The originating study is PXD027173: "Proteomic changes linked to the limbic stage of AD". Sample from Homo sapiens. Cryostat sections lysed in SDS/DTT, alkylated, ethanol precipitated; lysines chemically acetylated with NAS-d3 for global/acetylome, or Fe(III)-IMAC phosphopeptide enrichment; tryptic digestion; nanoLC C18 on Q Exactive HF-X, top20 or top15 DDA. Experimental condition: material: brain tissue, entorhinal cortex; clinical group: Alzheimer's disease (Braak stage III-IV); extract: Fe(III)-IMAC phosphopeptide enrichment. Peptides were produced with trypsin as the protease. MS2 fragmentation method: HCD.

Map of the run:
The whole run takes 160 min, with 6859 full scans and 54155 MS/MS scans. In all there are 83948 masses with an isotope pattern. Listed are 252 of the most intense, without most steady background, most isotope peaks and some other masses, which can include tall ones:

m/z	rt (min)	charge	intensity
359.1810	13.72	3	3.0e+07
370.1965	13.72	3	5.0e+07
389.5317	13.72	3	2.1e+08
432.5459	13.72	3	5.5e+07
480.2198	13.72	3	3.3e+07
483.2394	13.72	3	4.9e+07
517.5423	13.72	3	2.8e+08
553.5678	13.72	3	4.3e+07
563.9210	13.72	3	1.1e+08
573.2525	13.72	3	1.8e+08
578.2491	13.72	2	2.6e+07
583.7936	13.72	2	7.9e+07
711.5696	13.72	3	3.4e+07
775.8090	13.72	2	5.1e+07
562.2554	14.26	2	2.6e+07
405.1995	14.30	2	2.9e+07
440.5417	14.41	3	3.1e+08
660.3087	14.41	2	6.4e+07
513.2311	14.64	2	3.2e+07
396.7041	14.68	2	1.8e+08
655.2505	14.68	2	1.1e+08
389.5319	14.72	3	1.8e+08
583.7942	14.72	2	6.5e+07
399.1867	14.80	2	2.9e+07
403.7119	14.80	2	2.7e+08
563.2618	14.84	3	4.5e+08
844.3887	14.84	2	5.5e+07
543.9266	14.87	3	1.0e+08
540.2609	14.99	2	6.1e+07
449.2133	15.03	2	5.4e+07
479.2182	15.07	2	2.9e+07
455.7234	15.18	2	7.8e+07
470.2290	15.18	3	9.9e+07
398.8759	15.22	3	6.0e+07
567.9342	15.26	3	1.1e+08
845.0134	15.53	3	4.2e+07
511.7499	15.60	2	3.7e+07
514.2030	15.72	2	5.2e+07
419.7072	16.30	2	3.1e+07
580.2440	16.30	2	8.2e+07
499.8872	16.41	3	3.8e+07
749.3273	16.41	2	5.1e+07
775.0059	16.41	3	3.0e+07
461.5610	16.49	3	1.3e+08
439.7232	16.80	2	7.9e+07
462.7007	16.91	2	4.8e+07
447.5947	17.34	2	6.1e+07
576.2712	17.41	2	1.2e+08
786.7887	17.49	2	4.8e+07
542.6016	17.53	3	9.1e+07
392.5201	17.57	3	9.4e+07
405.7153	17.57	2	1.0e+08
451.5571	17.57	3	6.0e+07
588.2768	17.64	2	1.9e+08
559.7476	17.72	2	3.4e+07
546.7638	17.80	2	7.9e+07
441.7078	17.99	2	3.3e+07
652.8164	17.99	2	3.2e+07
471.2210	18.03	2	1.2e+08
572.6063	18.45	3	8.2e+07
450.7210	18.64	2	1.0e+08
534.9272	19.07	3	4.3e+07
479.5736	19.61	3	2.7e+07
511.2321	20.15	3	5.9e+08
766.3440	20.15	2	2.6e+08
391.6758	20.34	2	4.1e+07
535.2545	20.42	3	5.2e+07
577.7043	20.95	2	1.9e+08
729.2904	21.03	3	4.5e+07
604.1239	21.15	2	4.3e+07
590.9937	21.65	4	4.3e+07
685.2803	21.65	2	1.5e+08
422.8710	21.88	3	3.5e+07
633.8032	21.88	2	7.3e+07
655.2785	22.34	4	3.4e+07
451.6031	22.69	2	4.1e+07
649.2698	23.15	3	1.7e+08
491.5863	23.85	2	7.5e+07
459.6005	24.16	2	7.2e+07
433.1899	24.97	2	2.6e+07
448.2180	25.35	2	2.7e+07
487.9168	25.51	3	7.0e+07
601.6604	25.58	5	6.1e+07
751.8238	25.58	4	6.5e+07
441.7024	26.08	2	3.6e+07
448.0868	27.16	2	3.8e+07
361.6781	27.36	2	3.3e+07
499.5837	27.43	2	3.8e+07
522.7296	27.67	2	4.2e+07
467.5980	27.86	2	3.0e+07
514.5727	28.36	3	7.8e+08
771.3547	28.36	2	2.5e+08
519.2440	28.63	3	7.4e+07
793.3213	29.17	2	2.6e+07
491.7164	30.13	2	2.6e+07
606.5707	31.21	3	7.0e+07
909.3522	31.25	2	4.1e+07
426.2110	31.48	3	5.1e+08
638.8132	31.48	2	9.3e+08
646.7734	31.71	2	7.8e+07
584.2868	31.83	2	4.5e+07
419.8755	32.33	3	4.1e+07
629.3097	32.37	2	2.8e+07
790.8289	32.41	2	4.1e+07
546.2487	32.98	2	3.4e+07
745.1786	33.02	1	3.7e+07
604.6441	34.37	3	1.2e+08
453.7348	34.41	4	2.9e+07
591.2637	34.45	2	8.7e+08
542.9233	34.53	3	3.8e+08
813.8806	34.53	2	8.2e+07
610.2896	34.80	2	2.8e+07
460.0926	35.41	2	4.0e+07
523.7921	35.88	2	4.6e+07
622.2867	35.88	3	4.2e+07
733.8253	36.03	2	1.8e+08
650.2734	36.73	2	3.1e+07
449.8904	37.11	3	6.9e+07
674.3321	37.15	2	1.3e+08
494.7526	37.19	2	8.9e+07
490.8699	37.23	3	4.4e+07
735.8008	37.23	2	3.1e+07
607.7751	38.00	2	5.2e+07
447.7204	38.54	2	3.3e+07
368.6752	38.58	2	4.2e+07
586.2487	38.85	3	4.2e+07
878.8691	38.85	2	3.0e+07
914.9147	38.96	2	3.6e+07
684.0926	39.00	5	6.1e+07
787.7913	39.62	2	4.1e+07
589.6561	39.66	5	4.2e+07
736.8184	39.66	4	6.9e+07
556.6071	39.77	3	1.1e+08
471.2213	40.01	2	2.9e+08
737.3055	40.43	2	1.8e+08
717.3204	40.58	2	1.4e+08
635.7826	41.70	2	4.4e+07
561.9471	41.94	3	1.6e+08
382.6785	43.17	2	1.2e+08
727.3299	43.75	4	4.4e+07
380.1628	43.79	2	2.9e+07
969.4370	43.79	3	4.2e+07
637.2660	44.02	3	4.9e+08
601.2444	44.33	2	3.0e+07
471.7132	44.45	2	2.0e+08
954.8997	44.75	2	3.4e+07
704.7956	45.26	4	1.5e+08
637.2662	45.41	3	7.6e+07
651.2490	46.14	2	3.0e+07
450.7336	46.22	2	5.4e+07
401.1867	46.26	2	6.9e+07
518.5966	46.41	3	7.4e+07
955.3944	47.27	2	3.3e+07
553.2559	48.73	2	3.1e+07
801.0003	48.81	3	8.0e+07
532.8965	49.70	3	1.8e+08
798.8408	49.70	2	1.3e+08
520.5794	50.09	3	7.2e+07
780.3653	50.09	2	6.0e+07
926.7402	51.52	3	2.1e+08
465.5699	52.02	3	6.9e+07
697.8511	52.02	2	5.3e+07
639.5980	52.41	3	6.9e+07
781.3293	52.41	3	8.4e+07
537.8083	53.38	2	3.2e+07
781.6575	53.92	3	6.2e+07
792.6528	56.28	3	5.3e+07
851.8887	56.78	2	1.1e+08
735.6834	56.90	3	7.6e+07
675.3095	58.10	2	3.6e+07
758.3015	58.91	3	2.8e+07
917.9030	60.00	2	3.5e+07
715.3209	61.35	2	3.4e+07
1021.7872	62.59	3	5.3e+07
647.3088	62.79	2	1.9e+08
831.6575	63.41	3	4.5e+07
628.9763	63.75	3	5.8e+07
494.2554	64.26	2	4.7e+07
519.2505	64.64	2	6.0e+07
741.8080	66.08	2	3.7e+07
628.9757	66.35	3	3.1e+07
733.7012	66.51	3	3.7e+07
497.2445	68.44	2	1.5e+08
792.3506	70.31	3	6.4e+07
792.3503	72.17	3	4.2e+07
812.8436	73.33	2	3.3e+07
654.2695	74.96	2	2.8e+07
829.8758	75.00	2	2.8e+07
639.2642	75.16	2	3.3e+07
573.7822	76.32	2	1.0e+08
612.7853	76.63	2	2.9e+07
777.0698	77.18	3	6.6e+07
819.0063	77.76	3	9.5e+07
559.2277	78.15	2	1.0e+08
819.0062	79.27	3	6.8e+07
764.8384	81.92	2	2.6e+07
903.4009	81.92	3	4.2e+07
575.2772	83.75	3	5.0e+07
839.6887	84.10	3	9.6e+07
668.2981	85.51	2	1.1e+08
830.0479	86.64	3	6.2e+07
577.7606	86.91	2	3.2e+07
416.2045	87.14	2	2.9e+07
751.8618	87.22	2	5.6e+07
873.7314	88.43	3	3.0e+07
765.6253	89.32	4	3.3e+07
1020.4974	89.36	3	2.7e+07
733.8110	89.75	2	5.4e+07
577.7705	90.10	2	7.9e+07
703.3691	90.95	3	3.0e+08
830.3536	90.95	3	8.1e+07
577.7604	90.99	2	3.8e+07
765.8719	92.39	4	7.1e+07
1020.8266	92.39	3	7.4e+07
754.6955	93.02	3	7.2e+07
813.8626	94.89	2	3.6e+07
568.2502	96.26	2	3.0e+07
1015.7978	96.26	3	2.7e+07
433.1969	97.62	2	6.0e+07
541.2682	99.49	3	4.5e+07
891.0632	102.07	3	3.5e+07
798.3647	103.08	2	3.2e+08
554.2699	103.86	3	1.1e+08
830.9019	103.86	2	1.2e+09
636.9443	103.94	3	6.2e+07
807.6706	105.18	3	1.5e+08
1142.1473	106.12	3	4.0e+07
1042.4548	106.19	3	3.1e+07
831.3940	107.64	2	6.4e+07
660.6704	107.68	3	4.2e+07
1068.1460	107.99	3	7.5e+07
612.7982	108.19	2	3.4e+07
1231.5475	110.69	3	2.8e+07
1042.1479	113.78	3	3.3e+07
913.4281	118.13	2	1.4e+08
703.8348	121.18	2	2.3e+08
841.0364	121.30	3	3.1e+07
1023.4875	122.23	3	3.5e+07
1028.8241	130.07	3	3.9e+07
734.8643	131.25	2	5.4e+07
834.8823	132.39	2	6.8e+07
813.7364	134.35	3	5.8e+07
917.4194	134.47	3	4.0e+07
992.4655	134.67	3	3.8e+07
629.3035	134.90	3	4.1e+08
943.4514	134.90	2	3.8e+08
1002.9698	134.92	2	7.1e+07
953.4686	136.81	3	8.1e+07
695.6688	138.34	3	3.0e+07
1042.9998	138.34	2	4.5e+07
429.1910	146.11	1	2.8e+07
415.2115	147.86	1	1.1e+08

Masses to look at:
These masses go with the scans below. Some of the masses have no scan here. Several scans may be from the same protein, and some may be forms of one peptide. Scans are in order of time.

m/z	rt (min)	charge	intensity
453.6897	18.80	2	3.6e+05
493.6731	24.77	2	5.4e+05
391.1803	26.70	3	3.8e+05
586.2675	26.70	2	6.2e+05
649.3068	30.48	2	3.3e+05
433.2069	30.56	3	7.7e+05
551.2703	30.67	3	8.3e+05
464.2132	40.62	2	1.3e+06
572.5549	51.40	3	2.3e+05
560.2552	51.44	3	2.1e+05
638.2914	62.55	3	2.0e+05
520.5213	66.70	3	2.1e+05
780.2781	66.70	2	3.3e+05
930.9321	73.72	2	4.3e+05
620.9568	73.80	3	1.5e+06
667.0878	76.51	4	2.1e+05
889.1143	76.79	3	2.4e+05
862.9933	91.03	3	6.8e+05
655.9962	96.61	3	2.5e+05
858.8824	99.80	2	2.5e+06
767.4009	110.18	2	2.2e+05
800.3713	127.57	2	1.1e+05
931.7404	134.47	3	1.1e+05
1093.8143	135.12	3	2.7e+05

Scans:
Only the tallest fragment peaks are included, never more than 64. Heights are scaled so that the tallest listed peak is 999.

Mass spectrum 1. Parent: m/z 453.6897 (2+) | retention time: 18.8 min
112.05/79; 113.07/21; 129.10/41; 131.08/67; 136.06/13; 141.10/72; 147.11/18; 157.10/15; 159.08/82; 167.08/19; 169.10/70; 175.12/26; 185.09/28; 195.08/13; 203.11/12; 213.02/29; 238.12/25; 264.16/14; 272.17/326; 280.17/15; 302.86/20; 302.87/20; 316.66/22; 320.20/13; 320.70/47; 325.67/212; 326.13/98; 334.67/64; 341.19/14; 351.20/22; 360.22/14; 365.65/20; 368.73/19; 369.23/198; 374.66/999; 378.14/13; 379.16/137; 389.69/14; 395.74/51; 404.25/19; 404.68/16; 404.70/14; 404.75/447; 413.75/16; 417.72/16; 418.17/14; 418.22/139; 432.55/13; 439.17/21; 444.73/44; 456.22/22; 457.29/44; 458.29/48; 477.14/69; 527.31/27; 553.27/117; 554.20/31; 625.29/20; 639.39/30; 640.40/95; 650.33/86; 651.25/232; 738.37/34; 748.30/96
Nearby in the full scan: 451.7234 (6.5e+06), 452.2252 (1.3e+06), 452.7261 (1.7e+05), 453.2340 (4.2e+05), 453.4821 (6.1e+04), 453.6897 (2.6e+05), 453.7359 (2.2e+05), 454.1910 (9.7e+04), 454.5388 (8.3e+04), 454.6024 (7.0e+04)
What each peak is: 131.08 a_2; 157.10 internal SP-CO; 159.08 b_2; 167.08 internal SP-H2O; 175.12 y_1; 185.09 internal SP; 238.12 b_3-H2O; 272.17 y_2; 325.67 y_6-H3PO4++; 326.13 y_5++; 341.19 y_3-H3PO4; 365.65 y_6-H2O++; 374.66 y_6++; 404.70 p-H3PO4++; 418.17 y_7++; 439.17 y_3; 456.22 y_4-H3PO4; 477.14 internal PPDS[+79.9663]; 553.27 y_5-H3PO4; 554.20 y_4; 650.33 y_6-H3PO4; 651.25 y_5; 748.30 y_6
Best candidate: ASPPDS[+79.9663]PR
Estimated probability: 99%
Protein: Regulating synaptic membrane exocytosis protein 1 (RIMS1, Q86UR5)

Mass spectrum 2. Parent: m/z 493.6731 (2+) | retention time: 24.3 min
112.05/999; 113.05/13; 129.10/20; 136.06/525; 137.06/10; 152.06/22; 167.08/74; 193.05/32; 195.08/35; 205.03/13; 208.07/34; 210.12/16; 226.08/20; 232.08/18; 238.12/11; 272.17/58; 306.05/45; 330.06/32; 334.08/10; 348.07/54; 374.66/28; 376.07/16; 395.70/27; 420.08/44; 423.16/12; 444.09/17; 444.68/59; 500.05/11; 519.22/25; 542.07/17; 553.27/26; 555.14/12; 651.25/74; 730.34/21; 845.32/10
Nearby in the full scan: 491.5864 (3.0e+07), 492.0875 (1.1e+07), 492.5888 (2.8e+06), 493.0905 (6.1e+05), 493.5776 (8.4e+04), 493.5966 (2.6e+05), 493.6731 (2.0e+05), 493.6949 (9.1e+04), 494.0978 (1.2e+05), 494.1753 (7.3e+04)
Relative to scan 1, this peptide measures about 79.97 Da heavier. Shared peaks include that scan's y_2, y_5 and y_6++.
What each peak is: 238.12 b_3-H3PO4; 272.17 y_2; 374.66 y_6++; 444.68 p-H3PO4++; 553.27 y_5-H3PO4; 651.25 y_5
Best candidate: AS[+79.9663]PPDS[+79.9663]PR
Estimated probability: 90%
Protein: Regulating synaptic membrane exocytosis protein 1 (RIMS1, Q86UR5)

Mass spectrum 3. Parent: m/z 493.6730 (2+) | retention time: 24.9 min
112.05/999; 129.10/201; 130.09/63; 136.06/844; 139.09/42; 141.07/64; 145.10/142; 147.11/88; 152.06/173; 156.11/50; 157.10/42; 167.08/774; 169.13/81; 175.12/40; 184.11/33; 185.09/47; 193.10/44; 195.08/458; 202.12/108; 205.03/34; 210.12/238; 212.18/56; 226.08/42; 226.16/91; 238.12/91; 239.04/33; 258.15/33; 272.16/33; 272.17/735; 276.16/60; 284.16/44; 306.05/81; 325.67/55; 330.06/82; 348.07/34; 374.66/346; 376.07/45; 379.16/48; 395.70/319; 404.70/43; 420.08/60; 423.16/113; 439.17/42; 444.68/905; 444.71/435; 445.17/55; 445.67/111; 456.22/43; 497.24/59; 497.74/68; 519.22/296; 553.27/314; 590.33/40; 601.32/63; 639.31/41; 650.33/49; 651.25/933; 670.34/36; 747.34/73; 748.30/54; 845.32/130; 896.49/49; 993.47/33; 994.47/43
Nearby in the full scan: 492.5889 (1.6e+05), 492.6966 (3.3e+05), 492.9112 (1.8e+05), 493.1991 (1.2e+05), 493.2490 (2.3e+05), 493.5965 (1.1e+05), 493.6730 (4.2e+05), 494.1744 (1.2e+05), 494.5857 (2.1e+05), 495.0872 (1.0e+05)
Same precursor as scan 2. Recurring here: that scan's y_2, y_5 and y_6++.
What each peak is: 141.07 b_2-H3PO4; 175.12 y_1; 238.12 b_3-H3PO4; 239.04 b_2; 272.17 y_2; 325.67 y_6-H3PO4++; 374.66 y_6++; 439.17 y_3; 444.68 p-H3PO4++; 456.22 y_4-H3PO4; 553.27 y_5-H3PO4; 650.33 y_6-H3PO4; 651.25 y_5; 748.30 y_6
Best candidate: AS[+79.9663]PPDS[+79.9663]PR
Estimated probability: 99%
Protein: Regulating synaptic membrane exocytosis protein 1 (RIMS1, Q86UR5)

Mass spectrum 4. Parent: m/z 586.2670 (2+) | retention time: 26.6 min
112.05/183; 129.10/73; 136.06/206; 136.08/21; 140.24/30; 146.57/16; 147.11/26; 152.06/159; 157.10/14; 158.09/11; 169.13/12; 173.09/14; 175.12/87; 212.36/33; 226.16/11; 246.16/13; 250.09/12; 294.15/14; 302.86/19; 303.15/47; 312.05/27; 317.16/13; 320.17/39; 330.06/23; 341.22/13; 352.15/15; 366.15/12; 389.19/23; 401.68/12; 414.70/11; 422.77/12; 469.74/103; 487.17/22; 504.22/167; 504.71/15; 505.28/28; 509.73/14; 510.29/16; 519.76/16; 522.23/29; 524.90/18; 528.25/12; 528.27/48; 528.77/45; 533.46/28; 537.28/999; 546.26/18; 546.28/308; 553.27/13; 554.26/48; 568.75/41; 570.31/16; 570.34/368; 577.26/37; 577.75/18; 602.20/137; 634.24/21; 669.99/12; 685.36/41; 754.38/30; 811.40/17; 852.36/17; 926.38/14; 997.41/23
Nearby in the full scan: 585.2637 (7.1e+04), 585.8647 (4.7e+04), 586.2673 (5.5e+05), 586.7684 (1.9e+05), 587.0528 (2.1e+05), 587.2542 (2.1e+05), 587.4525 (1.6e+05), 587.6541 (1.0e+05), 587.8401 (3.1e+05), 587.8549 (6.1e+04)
What each peak is: 136.08 imm. Y; 158.09 y_1-NH3; 175.12 y_1; 246.16 y_2; 303.15 b_2-NH3; 320.17 b_2; 389.19 b_3-H3PO4; 414.70 b_7-H3PO4++; 487.17 b_3; 504.22 b_4-H3PO4; 537.28 p-H3PO4++; 570.34 y_5; 577.26 p-H2O++; 577.75 p-NH3++; 602.20 b_4; 685.36 y_6; 754.38 y_7-H3PO4; 852.36 y_7; 926.38 b_7; 997.41 b_8
Best candidate: YRS[+79.9663]DPNLAR
Estimated probability: 99%
Protein: Regulating synaptic membrane exocytosis protein 1 (RIMS1, Q86UR5) (or a close relative)

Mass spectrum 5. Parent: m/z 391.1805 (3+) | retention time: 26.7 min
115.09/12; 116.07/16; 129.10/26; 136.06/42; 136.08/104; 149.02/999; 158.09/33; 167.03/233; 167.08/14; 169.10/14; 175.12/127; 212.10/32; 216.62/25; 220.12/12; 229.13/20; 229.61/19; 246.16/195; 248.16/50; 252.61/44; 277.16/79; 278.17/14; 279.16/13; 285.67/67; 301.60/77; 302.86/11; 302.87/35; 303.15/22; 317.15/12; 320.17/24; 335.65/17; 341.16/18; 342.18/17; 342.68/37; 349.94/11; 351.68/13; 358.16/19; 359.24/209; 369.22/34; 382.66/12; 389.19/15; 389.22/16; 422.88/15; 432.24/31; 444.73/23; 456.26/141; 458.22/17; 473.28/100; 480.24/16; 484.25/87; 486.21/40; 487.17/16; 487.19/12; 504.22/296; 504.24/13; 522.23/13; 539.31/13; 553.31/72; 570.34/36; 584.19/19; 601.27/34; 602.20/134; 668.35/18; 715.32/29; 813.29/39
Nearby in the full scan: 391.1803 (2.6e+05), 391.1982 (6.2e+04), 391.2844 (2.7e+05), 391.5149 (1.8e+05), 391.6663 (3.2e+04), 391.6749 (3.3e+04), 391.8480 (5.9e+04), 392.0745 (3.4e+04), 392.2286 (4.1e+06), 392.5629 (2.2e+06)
Same neutral mass as scan 4, at another charge and at about the same time. Shared peaks include that scan's b_2, b_3, b_4, y_1, y_2 and y_5.
What each peak is: 136.08 imm. Y; 158.09 y_1-NH3; 175.12 y_1; 212.10 internal PN; 229.13 y_2-NH3; 246.16 y_2; 252.61 b_4-H3PO4++; 277.16 y_5-NH3++; 285.67 y_5++; 301.60 b_4++; 303.15 b_2-NH3; 320.17 b_2; 358.16 b_6-H3PO4++; 359.24 y_3; 389.19 b_3-H3PO4; 456.26 y_4-NH3; 473.28 y_4; 487.17 b_3; 504.22 b_4-H3PO4; 553.31 y_5-NH3; 570.34 y_5; 584.19 b_4-H2O; 601.27 b_5-H3PO4; 602.20 b_4; 715.32 b_6-H3PO4; 813.29 b_6
Best candidate: YRS[+79.9663]DPNLAR
Estimated probability: 99%
Protein: Regulating synaptic membrane exocytosis protein 1 (RIMS1, Q86UR5) (or a close relative)

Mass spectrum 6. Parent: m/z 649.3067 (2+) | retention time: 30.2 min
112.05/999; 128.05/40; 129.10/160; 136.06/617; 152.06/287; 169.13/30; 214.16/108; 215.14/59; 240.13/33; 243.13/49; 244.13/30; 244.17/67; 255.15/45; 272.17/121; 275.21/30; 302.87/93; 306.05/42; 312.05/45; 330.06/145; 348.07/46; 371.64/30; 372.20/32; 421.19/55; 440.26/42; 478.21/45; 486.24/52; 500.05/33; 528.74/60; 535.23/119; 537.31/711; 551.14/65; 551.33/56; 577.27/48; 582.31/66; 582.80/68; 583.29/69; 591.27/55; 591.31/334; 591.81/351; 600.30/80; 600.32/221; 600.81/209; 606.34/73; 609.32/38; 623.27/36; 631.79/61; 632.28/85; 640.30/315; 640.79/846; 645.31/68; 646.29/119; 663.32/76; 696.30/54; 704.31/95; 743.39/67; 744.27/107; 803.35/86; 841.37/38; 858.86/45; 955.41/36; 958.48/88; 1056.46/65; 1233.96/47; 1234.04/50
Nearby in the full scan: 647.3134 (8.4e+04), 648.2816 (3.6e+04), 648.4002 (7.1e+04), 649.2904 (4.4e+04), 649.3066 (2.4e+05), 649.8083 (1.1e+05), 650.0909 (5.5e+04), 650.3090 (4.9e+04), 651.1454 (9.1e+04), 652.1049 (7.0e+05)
What each peak is: 214.16 a_2; 255.15 y_2-NH3; 272.17 y_2; 372.20 y_7-H3PO4++; 421.19 y_7++; 440.26 y_4; 478.21 b_8++; 528.74 y_9++; 537.31 y_5; 577.27 b_5-NH3; 600.32 p-H3PO4++; 606.34 y_6-H3PO4; 640.30 p-H2O++; 640.79 p-NH3++; 663.32 b_6-H3PO4; 704.31 y_6; 743.39 y_7-H3PO4; 744.27 b_6-NH3; 841.37 y_7; 958.48 y_9-H3PO4; 1056.46 y_9
Best candidate: QLTNHS[+79.9663]PPAPR
Estimated probability: 99%
Protein: Regulating synaptic membrane exocytosis protein 1 (RIMS1, Q86UR5)

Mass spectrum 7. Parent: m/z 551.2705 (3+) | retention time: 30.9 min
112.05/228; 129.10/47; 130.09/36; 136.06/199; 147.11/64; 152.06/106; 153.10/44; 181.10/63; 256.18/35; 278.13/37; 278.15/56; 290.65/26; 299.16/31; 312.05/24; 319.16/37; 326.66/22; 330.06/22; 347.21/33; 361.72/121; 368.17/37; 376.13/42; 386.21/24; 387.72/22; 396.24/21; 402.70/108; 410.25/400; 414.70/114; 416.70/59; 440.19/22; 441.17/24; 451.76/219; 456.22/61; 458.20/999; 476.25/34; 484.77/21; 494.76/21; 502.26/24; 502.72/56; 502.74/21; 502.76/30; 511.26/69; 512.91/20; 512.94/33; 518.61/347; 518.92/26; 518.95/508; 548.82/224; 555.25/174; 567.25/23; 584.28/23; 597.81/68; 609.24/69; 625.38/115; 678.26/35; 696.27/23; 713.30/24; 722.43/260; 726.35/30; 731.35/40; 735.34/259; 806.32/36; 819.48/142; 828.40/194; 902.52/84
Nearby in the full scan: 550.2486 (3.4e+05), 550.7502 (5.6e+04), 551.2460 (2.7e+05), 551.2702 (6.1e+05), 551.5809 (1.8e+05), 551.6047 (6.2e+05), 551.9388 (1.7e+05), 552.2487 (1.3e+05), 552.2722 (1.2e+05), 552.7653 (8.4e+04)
What each peak is: 129.10 y_1-H2O; 130.09 y_1-NH3; 147.11 y_1; 278.13 b_5++; 326.66 b_6++; 361.72 y_6++; 368.17 b_7-H3PO4++; 376.13 internal PPT[+79.9663]; 410.25 y_7++; 416.70 b_8-H3PO4++; 440.19 b_4-H2O; 441.17 b_4-NH3; 451.76 y_8-H3PO4++; 458.20 b_4; 518.61 p-H3PO4+++; 518.95 p-H3PO4+++ 13C; 548.82 y_10-H3PO4++; 555.25 b_5; 597.81 y_10++; 625.38 y_5; 722.43 y_6; 735.34 b_7-H3PO4; 819.48 y_7; 902.52 y_8-H3PO4
Best candidate: RGEDPPT[+79.9663]PPPRPQK
Estimated probability: 99%
Protein: RalBP1-associated Eps domain-containing protein 2 (REPS2, Q8NFH8)

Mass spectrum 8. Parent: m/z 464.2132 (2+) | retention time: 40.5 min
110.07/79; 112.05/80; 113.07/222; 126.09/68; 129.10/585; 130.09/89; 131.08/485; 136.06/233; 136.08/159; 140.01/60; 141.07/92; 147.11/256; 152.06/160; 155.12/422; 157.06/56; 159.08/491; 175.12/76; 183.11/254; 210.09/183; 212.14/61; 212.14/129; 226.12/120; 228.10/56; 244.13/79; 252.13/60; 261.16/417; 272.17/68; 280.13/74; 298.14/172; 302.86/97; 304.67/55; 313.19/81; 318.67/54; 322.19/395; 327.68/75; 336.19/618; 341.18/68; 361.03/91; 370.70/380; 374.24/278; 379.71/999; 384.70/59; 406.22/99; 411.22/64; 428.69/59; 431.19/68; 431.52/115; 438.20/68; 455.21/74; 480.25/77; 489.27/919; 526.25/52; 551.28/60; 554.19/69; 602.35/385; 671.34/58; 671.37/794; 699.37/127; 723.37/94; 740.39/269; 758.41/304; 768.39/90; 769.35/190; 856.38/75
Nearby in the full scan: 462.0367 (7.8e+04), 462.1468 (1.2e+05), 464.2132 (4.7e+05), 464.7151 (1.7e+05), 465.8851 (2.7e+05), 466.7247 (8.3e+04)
What each peak is: 129.10 y_1-H2O; 130.09 y_1-NH3; 131.08 a_2; 141.07 b_2-H2O; 147.11 y_1; 159.08 b_2; 228.10 b_3-H3PO4; 244.13 y_2-NH3; 261.16 y_2; 336.19 y_6-H3PO4++; 341.18 b_4-H3PO4; 374.24 y_3; 379.71 y_7-H3PO4++; 428.69 y_7++; 455.21 p-H2O++; 489.27 y_4; 554.19 b_5; 602.35 y_5; 671.37 y_6-H3PO4; 758.41 y_7-H3PO4; 769.35 y_6; 856.38 y_7
Best candidate: ASS[+79.9663]LDLNK
Estimated probability: 99%
Protein: RalBP1-associated Eps domain-containing protein 2 (REPS2, Q8NFH8)

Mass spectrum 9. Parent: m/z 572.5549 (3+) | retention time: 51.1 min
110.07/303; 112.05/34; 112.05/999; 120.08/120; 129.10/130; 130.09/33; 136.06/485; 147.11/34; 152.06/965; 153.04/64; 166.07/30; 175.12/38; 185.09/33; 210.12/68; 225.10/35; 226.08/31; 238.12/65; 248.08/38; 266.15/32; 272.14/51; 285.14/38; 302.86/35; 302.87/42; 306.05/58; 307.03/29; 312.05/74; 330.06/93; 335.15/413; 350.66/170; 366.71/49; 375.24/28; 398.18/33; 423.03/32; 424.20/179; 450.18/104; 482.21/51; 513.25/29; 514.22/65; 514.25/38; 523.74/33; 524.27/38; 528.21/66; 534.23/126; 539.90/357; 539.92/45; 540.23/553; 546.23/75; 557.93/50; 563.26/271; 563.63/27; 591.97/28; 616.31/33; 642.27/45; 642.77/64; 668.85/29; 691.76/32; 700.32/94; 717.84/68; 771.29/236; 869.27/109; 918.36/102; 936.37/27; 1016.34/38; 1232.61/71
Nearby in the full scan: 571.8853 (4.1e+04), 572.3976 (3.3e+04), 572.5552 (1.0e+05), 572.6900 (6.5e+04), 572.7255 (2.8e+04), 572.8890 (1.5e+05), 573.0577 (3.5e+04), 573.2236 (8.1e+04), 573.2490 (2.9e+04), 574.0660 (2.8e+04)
What each peak is: 110.07 imm. H; 120.08 imm. F; 175.12 y_1; 272.14 b_2; 335.15 y_2; 350.66 y_5++; 398.18 b_4-H3PO4; 424.20 y_6++; 450.18 y_3; 513.25 internal DFHL; 528.21 b_9-H3PO4++; 539.90 p-H3PO4+++; 540.23 p-H3PO4+++ 13C; 546.23 y_8++; 563.26 y_4; 642.27 b_11-H3PO4++; 642.77 b_11-H3PO4++ 13C; 700.32 y_5; 771.29 b_7-H3PO4; 869.27 b_7; 918.36 b_8-H3PO4; 1016.34 b_8
Best candidate: RDGS[+79.9663]EEDFHLDC[+57.0215]R
Estimated probability: 99%
Protein: Germ cell-specific gene 1-like protein (GSG1L, Q6UXU4)

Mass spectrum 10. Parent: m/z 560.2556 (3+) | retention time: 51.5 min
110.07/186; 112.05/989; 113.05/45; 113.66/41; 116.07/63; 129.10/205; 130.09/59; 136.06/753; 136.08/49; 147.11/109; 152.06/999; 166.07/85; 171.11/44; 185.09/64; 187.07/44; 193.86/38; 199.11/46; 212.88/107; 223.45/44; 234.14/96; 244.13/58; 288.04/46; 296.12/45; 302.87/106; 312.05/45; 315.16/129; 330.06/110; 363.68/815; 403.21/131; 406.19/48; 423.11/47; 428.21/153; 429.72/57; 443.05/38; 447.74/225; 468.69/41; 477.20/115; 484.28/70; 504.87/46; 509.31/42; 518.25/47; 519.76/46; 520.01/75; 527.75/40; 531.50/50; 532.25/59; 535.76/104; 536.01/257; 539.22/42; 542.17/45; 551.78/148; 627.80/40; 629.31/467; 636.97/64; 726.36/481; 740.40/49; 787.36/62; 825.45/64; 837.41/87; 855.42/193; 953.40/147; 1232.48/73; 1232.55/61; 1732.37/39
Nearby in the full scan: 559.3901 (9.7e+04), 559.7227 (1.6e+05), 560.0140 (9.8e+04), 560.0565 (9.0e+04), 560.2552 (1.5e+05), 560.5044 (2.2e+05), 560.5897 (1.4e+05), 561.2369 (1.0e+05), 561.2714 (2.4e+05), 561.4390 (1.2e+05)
What each peak is: 244.13 b_2; 315.16 y_5++; 363.68 y_6++; 403.21 y_3; 428.21 b_8-H3PO4++; 468.69 b_8-NH3++; 477.20 b_8++; 532.25 y_4; 539.22 b_4; 629.31 y_5; 726.36 y_6; 740.40 b_7-H3PO4; 855.42 b_8-H3PO4; 953.40 b_8
Best candidate: KDS[+79.9663]KGELDPPEPMR
Estimated probability: 99%
Protein: Voltage-dependent T-type calcium channel subunit alpha-1I (CACNA1I, Q9P0X4)

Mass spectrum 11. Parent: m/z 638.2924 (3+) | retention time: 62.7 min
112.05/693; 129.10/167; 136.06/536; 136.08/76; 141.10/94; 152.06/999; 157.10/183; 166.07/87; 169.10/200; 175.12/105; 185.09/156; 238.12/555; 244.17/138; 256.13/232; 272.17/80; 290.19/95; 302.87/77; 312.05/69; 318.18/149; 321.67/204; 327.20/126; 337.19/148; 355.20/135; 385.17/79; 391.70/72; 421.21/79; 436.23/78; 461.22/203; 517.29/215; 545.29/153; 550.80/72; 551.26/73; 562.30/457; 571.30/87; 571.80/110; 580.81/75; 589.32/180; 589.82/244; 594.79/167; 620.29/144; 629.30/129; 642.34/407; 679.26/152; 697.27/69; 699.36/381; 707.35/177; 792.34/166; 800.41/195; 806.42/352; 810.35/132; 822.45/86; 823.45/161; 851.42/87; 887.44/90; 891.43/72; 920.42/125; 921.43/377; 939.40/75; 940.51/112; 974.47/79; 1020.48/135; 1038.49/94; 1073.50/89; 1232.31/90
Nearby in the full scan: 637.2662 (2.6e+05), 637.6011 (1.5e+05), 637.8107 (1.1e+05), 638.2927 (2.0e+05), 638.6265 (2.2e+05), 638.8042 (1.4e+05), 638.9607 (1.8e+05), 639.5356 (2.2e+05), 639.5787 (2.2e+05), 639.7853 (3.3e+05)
What each peak is: 175.12 y_1; 238.12 internal TGP-H2O; 256.13 internal TGP; 321.67 y_5++; 391.70 y_7-H2O++; 421.21 b_8-H3PO4++; 545.29 y_4; 642.34 y_5; 679.26 b_6-H2O; 697.27 b_6; 699.36 y_6; 792.34 b_7-H2O; 800.41 y_7; 810.35 b_7; 887.44 y_8; 939.40 b_8; 974.47 y_9
Best candidate: RAS[+79.9663]QSSLESSTGPPC[+57.0215]IR
Estimated probability: 65%
Competing matches: RASQS[+79.9663]SLESSTGPPC[+57.0215]IR (prob. 25%)
Same sequence; the site is what is uncertain.
Protein: Regulating synaptic membrane exocytosis protein 1 (RIMS1, Q86UR5)

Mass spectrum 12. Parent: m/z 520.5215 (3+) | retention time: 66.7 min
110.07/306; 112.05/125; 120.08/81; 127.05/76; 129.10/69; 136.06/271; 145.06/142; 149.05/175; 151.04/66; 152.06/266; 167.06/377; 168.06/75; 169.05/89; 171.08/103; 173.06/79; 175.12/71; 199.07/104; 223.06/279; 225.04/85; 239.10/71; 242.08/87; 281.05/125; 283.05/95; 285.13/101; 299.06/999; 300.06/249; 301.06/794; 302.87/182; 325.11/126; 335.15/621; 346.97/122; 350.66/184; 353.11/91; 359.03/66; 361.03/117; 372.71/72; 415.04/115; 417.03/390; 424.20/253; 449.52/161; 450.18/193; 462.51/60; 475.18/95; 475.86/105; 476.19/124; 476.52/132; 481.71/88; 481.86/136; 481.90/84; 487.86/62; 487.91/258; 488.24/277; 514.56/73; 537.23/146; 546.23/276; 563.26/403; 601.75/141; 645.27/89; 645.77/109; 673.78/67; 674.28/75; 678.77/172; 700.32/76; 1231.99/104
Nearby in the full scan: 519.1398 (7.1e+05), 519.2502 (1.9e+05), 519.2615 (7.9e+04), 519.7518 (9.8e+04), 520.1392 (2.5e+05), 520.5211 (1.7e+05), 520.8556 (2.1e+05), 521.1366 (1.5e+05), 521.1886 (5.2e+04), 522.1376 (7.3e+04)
Against scan 9, this peptide measures about 156.10 Da lighter. Recurring here: that scan's y_1, y_2, y_3, y_4, y_5, y_5++, y_6++ and y_8++.
What each peak is: 110.07 imm. H; 120.08 imm. F; 145.06 a_2; 173.06 b_2; 175.12 y_1; 242.08 b_3-H3PO4; 335.15 y_2; 350.66 y_5++; 424.20 y_6++; 450.18 y_3; 481.71 y_7++; 487.86 p-H3PO4+++; 537.23 y_8-H2O++; 546.23 y_8++; 563.26 y_4; 601.75 y_9-H2O++; 645.27 y_10-H3PO4++; 645.77 y_10-H3PO4++ 13C; 673.78 y_11-H3PO4++; 674.28 y_11-H3PO4++ 13C; 700.32 y_5
Best candidate: DGS[+79.9663]EEDFHLDC[+57.0215]R
Estimated probability: 99%
Protein: Germ cell-specific gene 1-like protein (GSG1L, Q6UXU4)

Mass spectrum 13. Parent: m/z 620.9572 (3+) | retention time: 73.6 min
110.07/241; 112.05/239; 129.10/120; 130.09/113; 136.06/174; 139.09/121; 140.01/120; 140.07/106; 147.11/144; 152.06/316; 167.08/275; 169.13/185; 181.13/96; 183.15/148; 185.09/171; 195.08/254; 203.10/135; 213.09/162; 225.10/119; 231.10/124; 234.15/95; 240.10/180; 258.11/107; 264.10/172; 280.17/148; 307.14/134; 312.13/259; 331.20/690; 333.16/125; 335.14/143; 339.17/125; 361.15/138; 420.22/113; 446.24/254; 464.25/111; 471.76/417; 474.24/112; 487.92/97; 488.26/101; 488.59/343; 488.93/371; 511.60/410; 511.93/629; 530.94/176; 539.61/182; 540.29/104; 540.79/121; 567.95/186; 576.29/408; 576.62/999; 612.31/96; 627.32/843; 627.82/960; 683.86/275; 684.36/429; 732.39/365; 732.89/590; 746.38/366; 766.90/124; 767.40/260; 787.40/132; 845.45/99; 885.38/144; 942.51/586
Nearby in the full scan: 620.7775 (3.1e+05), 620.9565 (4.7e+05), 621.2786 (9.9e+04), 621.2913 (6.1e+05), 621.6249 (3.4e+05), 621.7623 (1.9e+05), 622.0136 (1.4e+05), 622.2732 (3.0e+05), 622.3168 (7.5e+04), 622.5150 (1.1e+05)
What each peak is: 110.07 imm. H; 129.10 y_1-H2O; 130.09 y_1-NH3; 147.11 y_1; 203.10 a_2; 213.09 b_2-H2O; 231.10 b_2; 234.15 y_2; 312.13 internal SSH; 331.20 y_3; 471.76 y_8++; 488.59 y_13+++; 488.93 y_13+++ 13C; 540.29 y_9++; 540.79 y_9++ 13C; 612.31 internal PVTWQ; 627.32 y_11++; 627.82 y_11++ 13C; 683.86 y_12++; 684.36 y_12++ 13C; 732.39 y_13++; 732.89 y_13++ 13C; 746.38 y_6; 766.90 y_14-H3PO4++; 845.45 y_7; 942.51 y_8
Best candidate: ETS[+79.9663]PISSHPVTWQPSK
Estimated probability: 99%
Protein: Regulating synaptic membrane exocytosis protein 1 (RIMS1, Q86UR5)

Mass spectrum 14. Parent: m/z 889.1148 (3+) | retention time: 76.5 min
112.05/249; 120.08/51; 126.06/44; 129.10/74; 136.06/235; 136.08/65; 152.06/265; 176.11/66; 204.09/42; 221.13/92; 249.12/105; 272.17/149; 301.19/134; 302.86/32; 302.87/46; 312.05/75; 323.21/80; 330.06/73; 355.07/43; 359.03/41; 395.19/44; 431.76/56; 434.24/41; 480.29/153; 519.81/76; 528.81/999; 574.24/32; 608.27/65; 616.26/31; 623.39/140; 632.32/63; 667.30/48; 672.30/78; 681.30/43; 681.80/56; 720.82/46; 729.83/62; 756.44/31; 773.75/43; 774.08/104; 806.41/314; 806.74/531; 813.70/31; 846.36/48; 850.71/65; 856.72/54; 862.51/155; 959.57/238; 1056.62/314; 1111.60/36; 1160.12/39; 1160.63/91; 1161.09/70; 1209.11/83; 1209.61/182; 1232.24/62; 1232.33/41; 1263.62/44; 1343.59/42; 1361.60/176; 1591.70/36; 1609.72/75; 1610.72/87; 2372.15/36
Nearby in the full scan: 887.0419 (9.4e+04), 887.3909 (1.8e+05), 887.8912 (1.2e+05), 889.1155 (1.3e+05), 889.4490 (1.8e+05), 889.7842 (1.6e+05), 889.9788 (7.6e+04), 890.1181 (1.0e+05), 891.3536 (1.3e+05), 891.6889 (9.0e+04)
What each peak is: 120.08 imm. F; 129.10 y_1-H2O; 221.13 a_2; 249.12 b_2; 301.19 y_3; 323.21 internal PPK; 395.19 internal PPAE; 431.76 y_9++; 434.24 internal PPPAA; 480.29 y_10++; 528.81 y_11++; 623.39 y_6; 806.41 y_24+++; 806.74 y_24+++ 13C; 862.51 y_9; 959.57 y_10; 1056.62 y_11; 1111.60 y_23-H3PO4++; 1160.12 y_24-H3PO4++; 1160.63 y_24-H3PO4++ 13C; 1209.11 y_24++; 1209.61 y_24++ 13C; 1591.70 b_15-H2O; 1609.72 b_15; 1610.72 b_15 13C
Best candidate: FTPPAESGS[+79.9663]PSKETLPPPAAPPKPGK
Estimated probability: 45%
Competing matches: FTPPAESGSPS[+79.9663]KETLPPPAAPPKPGK (prob. 20%); FTPPAES[+79.9663]GSPSKETLPPPAAPPKPGK (prob. 10%); FTPPAESGSPSKET[+79.9663]LPPPAAPPKPGK (prob. 10%)
Same sequence; the site is what is uncertain.
Protein: Ras-associated and pleckstrin homology domains-containing protein 1 (RAPH1, Q70E73)

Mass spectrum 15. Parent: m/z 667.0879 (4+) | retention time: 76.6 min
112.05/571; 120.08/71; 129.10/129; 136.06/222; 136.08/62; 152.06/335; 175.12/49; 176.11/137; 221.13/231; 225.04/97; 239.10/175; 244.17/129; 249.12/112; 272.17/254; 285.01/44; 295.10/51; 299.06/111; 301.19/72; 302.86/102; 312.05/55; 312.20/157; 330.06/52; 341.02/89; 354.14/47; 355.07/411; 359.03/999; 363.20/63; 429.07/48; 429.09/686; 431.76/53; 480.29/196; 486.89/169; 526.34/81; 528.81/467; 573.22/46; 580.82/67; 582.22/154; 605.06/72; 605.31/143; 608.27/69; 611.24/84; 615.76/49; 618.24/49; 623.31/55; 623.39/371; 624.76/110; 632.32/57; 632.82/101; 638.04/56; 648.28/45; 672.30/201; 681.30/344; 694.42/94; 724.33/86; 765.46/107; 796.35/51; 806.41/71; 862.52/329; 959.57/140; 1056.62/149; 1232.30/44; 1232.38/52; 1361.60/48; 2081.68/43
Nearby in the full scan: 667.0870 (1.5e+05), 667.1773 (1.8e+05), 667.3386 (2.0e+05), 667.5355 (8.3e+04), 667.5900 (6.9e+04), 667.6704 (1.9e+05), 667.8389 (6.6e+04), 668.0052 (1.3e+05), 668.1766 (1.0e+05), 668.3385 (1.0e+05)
What each peak is: 120.08 imm. F; 129.10 y_1-H2O; 221.13 a_2; 249.12 b_2; 301.19 y_3; 312.20 y_6++; 363.20 internal PPPA; 431.76 y_9++; 480.29 y_10++; 526.34 y_5; 528.81 y_11++; 605.06 y_24++++; 605.31 y_24++++ 13C; 623.39 y_6; 694.42 y_7; 765.46 y_8; 796.35 b_15-H2O++; 806.41 y_24+++; 862.52 y_9; 959.57 y_10; 1056.62 y_11
Best candidate: FTPPAESGS[+79.9663]PSKETLPPPAAPPKPGK
Estimated probability: 55%
Competing matches: FTPPAES[+79.9663]GSPSKETLPPPAAPPKPGK (prob. 15%); FTPPAESGSPS[+79.9663]KETLPPPAAPPKPGK (prob. 15%); FTPPAESGSPSKET[+79.9663]LPPPAAPPKPGK (prob. 5%)
Same sequence; the site is what is uncertain.
Protein: Ras-associated and pleckstrin homology domains-containing protein 1 (RAPH1, Q70E73)

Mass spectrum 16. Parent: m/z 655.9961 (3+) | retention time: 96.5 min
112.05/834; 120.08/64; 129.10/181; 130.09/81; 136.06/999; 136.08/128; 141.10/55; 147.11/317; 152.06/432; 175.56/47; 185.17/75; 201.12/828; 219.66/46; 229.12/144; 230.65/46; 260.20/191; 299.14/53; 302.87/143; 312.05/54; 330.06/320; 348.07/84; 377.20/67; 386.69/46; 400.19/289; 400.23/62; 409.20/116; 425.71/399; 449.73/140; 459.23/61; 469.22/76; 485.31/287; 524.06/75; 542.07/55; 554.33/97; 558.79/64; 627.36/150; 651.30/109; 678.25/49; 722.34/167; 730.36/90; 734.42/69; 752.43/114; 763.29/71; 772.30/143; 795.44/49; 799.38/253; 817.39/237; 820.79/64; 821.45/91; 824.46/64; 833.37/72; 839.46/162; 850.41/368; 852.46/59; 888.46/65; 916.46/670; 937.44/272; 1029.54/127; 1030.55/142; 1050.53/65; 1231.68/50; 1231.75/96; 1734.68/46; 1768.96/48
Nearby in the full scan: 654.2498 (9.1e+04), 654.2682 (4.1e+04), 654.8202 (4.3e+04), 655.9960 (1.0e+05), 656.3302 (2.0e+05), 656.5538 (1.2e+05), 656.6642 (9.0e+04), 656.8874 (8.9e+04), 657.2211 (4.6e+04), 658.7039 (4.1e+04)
What each peak is: 129.10 y_1-H2O; 130.09 y_1-NH3; 147.11 y_1; 201.12 internal SI; 260.20 y_2; 400.19 b_7-H2O++; 409.20 b_7++; 425.71 y_8++; 449.73 b_8-H2O++; 469.22 y_9++; 485.31 y_5; 554.33 y_6-H3PO4; 558.79 b_10++; 730.36 b_6; 752.43 y_8-H3PO4; 799.38 b_7-H2O; 817.39 b_7; 839.46 y_9-H3PO4; 850.41 y_8; 852.46 b_8-CH4SO; 888.46 a_8; 916.46 b_8; 937.44 y_9; 1029.54 b_9; 1030.55 b_9 13C; 1050.53 y_10
Best candidate: M[+15.9949]ERPSISVISPTS[+79.9663]PGALK
Estimated probability: 95%
Protein: Regulating synaptic membrane exocytosis protein 1 (RIMS1, Q86UR5)

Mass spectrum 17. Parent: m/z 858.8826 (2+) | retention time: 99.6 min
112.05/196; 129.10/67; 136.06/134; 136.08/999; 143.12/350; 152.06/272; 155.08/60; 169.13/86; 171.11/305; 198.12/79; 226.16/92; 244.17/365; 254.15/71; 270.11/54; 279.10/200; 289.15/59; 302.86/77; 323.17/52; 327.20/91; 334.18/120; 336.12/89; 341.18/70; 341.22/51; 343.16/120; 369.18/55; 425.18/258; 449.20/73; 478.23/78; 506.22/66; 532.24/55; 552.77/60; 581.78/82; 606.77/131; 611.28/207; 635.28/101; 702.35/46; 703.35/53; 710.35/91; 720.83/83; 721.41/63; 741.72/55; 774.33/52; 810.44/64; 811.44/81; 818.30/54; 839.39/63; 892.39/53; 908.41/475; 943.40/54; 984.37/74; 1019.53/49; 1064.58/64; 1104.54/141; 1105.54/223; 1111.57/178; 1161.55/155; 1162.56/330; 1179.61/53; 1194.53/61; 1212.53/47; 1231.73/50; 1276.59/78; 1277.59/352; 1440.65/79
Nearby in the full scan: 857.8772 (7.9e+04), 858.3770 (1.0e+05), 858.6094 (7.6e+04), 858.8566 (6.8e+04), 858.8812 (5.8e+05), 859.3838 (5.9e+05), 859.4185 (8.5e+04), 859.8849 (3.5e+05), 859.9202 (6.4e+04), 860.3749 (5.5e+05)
What each peak is: no ion series assigned
Best candidate: no reliable match

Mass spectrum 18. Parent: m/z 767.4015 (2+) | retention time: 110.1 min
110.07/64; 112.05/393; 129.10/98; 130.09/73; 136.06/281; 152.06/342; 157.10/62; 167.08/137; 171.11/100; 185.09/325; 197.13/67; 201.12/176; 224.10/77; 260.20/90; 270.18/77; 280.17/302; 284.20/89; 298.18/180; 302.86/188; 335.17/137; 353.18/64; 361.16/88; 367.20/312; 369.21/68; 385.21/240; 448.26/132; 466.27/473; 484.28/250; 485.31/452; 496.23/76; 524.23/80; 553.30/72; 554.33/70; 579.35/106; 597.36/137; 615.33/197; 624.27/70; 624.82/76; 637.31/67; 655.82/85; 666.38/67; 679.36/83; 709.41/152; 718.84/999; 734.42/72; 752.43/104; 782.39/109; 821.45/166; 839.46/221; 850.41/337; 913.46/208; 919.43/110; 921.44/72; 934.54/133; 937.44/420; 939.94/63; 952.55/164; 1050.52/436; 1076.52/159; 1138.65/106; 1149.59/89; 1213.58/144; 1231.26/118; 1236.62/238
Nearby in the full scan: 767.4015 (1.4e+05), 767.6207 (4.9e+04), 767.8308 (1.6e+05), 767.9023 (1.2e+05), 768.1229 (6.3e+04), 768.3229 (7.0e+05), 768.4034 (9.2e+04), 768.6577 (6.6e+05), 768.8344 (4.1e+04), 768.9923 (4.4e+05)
Relative to scan 16, this peptide measures about 432.18 Da lighter. The peaks in common include that scan's y_2, y_5, y_8, y_9 and y_10. Moved by the same mass: that scan's b_6 to 298.18 (b_3 here), b_7 to 385.21 (b_4 here), b_8 to 484.28 (b_5 here), b_9 to 597.36 (b_6 here).
What each peak is: 129.10 y_1-H2O; 130.09 y_1-NH3; 157.10 a_2; 167.08 b_2-H2O; 185.09 b_2; 201.12 internal SI; 260.20 y_2; 270.18 a_3; 280.17 b_3-H2O; 298.18 b_3; 367.20 b_4-H2O; 385.21 b_4; 466.27 b_5-H2O; 484.28 b_5; 485.31 y_5; 554.33 y_6-H3PO4; 579.35 b_6-H2O; 597.36 b_6; 666.38 b_7-H2O; 752.43 y_8-H3PO4; 839.46 y_9-H3PO4; 850.41 y_8; 919.43 y_9-H2O; 937.44 y_9; 952.55 y_10-H3PO4; 1050.52 y_10; 1138.65 y_12-H3PO4; 1149.59 y_11; 1236.62 y_12
Best candidate: PSISVISPTS[+79.9663]PGALK
Estimated probability: 95%
Protein: Regulating synaptic membrane exocytosis protein 1 (RIMS1, Q86UR5)

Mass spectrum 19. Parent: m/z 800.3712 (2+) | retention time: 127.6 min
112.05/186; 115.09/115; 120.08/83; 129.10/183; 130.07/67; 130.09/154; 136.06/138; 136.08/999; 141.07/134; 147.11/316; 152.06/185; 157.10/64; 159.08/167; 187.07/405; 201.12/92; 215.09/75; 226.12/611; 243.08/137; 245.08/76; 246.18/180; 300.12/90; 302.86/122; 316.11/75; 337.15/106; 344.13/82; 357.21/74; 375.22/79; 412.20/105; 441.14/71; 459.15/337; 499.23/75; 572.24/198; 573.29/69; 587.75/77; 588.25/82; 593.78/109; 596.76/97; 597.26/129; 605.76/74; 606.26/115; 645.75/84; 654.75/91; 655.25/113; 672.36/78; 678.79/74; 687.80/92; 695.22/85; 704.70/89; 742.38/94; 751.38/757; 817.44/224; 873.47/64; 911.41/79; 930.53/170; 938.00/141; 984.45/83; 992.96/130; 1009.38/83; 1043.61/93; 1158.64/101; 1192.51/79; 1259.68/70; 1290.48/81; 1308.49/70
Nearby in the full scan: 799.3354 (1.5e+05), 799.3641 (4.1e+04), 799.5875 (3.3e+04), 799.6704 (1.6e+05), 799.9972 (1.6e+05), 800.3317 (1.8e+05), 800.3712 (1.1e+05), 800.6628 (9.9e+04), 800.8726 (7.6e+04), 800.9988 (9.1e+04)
What each peak is: 129.10 y_1-H2O; 130.09 y_1-NH3; 147.11 y_1; 243.08 b_2-H3PO4; 316.11 internal AED; 344.13 b_3-H3PO4; 357.21 internal DIK; 459.15 b_4-H3PO4; 572.24 b_5-H3PO4; 751.38 p-H3PO4++; 817.44 y_7; 930.53 y_8; 1043.61 y_9; 1158.64 y_10; 1259.68 y_11
Best candidate: [+42.0106]-S[+79.9663]MTDLLNAEDIKK
Estimated probability: 98%
Protein: Parvalbumin alpha (PVALB, P20472)

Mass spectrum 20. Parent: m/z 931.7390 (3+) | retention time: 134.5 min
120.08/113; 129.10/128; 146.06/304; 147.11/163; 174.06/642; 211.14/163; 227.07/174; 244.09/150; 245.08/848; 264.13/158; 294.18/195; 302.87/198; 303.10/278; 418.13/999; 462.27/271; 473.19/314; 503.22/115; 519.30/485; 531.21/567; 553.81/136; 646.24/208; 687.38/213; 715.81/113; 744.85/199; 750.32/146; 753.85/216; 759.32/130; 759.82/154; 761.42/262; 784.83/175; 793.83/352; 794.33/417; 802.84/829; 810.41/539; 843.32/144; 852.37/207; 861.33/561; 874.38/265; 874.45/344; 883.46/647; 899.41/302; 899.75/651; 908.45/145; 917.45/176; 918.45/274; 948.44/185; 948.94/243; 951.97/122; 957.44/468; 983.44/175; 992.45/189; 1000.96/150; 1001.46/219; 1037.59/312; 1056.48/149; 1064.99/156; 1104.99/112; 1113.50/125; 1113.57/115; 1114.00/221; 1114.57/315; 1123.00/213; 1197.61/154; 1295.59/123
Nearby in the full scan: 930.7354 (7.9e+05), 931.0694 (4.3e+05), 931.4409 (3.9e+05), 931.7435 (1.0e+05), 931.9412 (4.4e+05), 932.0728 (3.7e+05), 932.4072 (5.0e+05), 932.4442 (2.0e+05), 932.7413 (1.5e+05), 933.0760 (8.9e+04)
What each peak is: no ion series assigned
Best candidate: unidentified

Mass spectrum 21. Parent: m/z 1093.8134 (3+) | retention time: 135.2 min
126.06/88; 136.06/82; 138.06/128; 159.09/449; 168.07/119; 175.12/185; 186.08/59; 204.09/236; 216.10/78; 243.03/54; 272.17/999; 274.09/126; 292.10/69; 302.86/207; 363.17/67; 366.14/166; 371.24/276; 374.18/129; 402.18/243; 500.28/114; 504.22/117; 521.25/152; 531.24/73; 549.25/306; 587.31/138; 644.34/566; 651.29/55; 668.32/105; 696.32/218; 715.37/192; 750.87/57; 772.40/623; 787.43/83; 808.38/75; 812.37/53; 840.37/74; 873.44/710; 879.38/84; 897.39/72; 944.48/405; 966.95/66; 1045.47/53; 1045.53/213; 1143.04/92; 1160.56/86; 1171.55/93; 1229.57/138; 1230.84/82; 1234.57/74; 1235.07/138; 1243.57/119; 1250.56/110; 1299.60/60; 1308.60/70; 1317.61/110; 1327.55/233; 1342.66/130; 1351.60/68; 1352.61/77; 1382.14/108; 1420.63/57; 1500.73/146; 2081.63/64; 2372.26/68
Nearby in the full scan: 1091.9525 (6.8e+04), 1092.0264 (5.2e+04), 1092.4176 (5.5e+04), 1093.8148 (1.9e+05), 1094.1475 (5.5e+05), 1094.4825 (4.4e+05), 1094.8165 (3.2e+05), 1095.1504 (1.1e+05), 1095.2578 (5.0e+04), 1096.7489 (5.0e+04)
What each peak is: 159.09 imm. W; 175.12 y_1; 216.10 b_3; 272.17 y_2; 371.24 y_3; 374.18 a_4; 402.18 b_4; 500.28 y_4; 521.25 a_5; 531.24 b_5-H2O; 549.25 b_5; 587.31 y_5; 644.34 y_6; 668.32 a_6; 696.32 b_6; 715.37 y_7; 750.87 y_16-H3PO4++; 772.40 y_8; 808.38 y_17-H3PO4++; 812.37 a_8; 840.37 b_8; 873.44 y_9; 879.38 b_9-H2O; 897.39 b_9; 944.48 y_10; 1045.53 y_11; 1143.04 y_23-H3PO4++; 1160.56 y_12; 1171.55 y_24-H3PO4++; 1229.57 y_13-H3PO4; 1243.57 y_26-H3PO4++; 1250.56 b_12; 1327.55 y_13; 1342.66 y_14-H3PO4; 1351.60 b_13; 1352.61 b_13 13C; 1420.63 b_14-H2O; 1500.73 y_16-H3PO4
Best candidate: SGAWFFGSGPQQTSQDGTLS[+79.9663]DTATGAGSEVPR
Estimated probability: 99%
Protein: Regulating synaptic membrane exocytosis protein 1 (RIMS1, Q86UR5)

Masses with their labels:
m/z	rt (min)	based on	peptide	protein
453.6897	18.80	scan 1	ASPPDS[+79.9663]PR	RIMS1
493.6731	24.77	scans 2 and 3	AS[+79.9663]PPDS[+79.9663]PR	RIMS1
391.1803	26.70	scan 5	YRS[+79.9663]DPNLAR	RIMS1 (or a close relative)
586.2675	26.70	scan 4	YRS[+79.9663]DPNLAR	RIMS1 (or a close relative)
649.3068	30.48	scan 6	QLTNHS[+79.9663]PPAPR	RIMS1
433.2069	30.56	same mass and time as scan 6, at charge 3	QLTNHS[+79.9663]PPAPR	RIMS1
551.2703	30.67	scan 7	RGEDPPT[+79.9663]PPPRPQK	REPS2
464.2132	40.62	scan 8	ASS[+79.9663]LDLNK	REPS2
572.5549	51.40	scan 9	RDGS[+79.9663]EEDFHLDC[+57.0215]R	GSG1L
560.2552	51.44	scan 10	KDS[+79.9663]KGELDPPEPMR	CACNA1I
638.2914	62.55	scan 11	RAS[+79.9663]QSSLESSTGPPC[+57.0215]IR (site uncertain)	RIMS1
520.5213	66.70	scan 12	DGS[+79.9663]EEDFHLDC[+57.0215]R	GSG1L
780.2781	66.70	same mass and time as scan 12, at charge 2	DGS[+79.9663]EEDFHLDC[+57.0215]R	GSG1L
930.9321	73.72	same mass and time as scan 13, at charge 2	ETS[+79.9663]PISSHPVTWQPSK	RIMS1
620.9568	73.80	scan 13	ETS[+79.9663]PISSHPVTWQPSK	RIMS1
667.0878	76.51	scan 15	FTPPAESGS[+79.9663]PSKETLPPPAAPPKPGK (site uncertain)	RAPH1
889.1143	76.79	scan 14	FTPPAESGS[+79.9663]PSKETLPPPAAPPKPGK (site uncertain)	RAPH1
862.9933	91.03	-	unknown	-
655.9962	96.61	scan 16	M[+15.9949]ERPSISVISPTS[+79.9663]PGALK	RIMS1
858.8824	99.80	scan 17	unknown	-
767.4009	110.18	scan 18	PSISVISPTS[+79.9663]PGALK	RIMS1
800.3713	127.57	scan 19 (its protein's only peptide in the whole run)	[+42.0106]-S[+79.9663]MTDLLNAEDIKK	PVALB (rests on one peptide)
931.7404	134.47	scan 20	unknown	-
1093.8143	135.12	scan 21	SGAWFFGSGPQQTSQDGTLS[+79.9663]DTATGAGSEVPR	RIMS1

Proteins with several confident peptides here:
- Scans 1, 2, 3, 4, 5, 6, 11, 13, 16, 18 and 21: 8 peptides of Regulating synaptic membrane exocytosis protein 1 (RIMS1, Q86UR5). These scans cover residues 175-206, 355-363, 419-426, 443-453, 576-591, 719-736 and 1675-1691 of its 1692 residues. 1 of the peptides could also come from a close relative.
- Scans 7 and 8: 2 peptides of RalBP1-associated Eps domain-containing protein 2 (REPS2, Q8NFH8). These scans cover residues 473-486 and 491-498 of its 660 residues.
- Scans 9 and 12: 2 peptides of Germ cell-specific gene 1-like protein (GSG1L, Q6UXU4). These scans cover residues 281-293 of its 331 residues.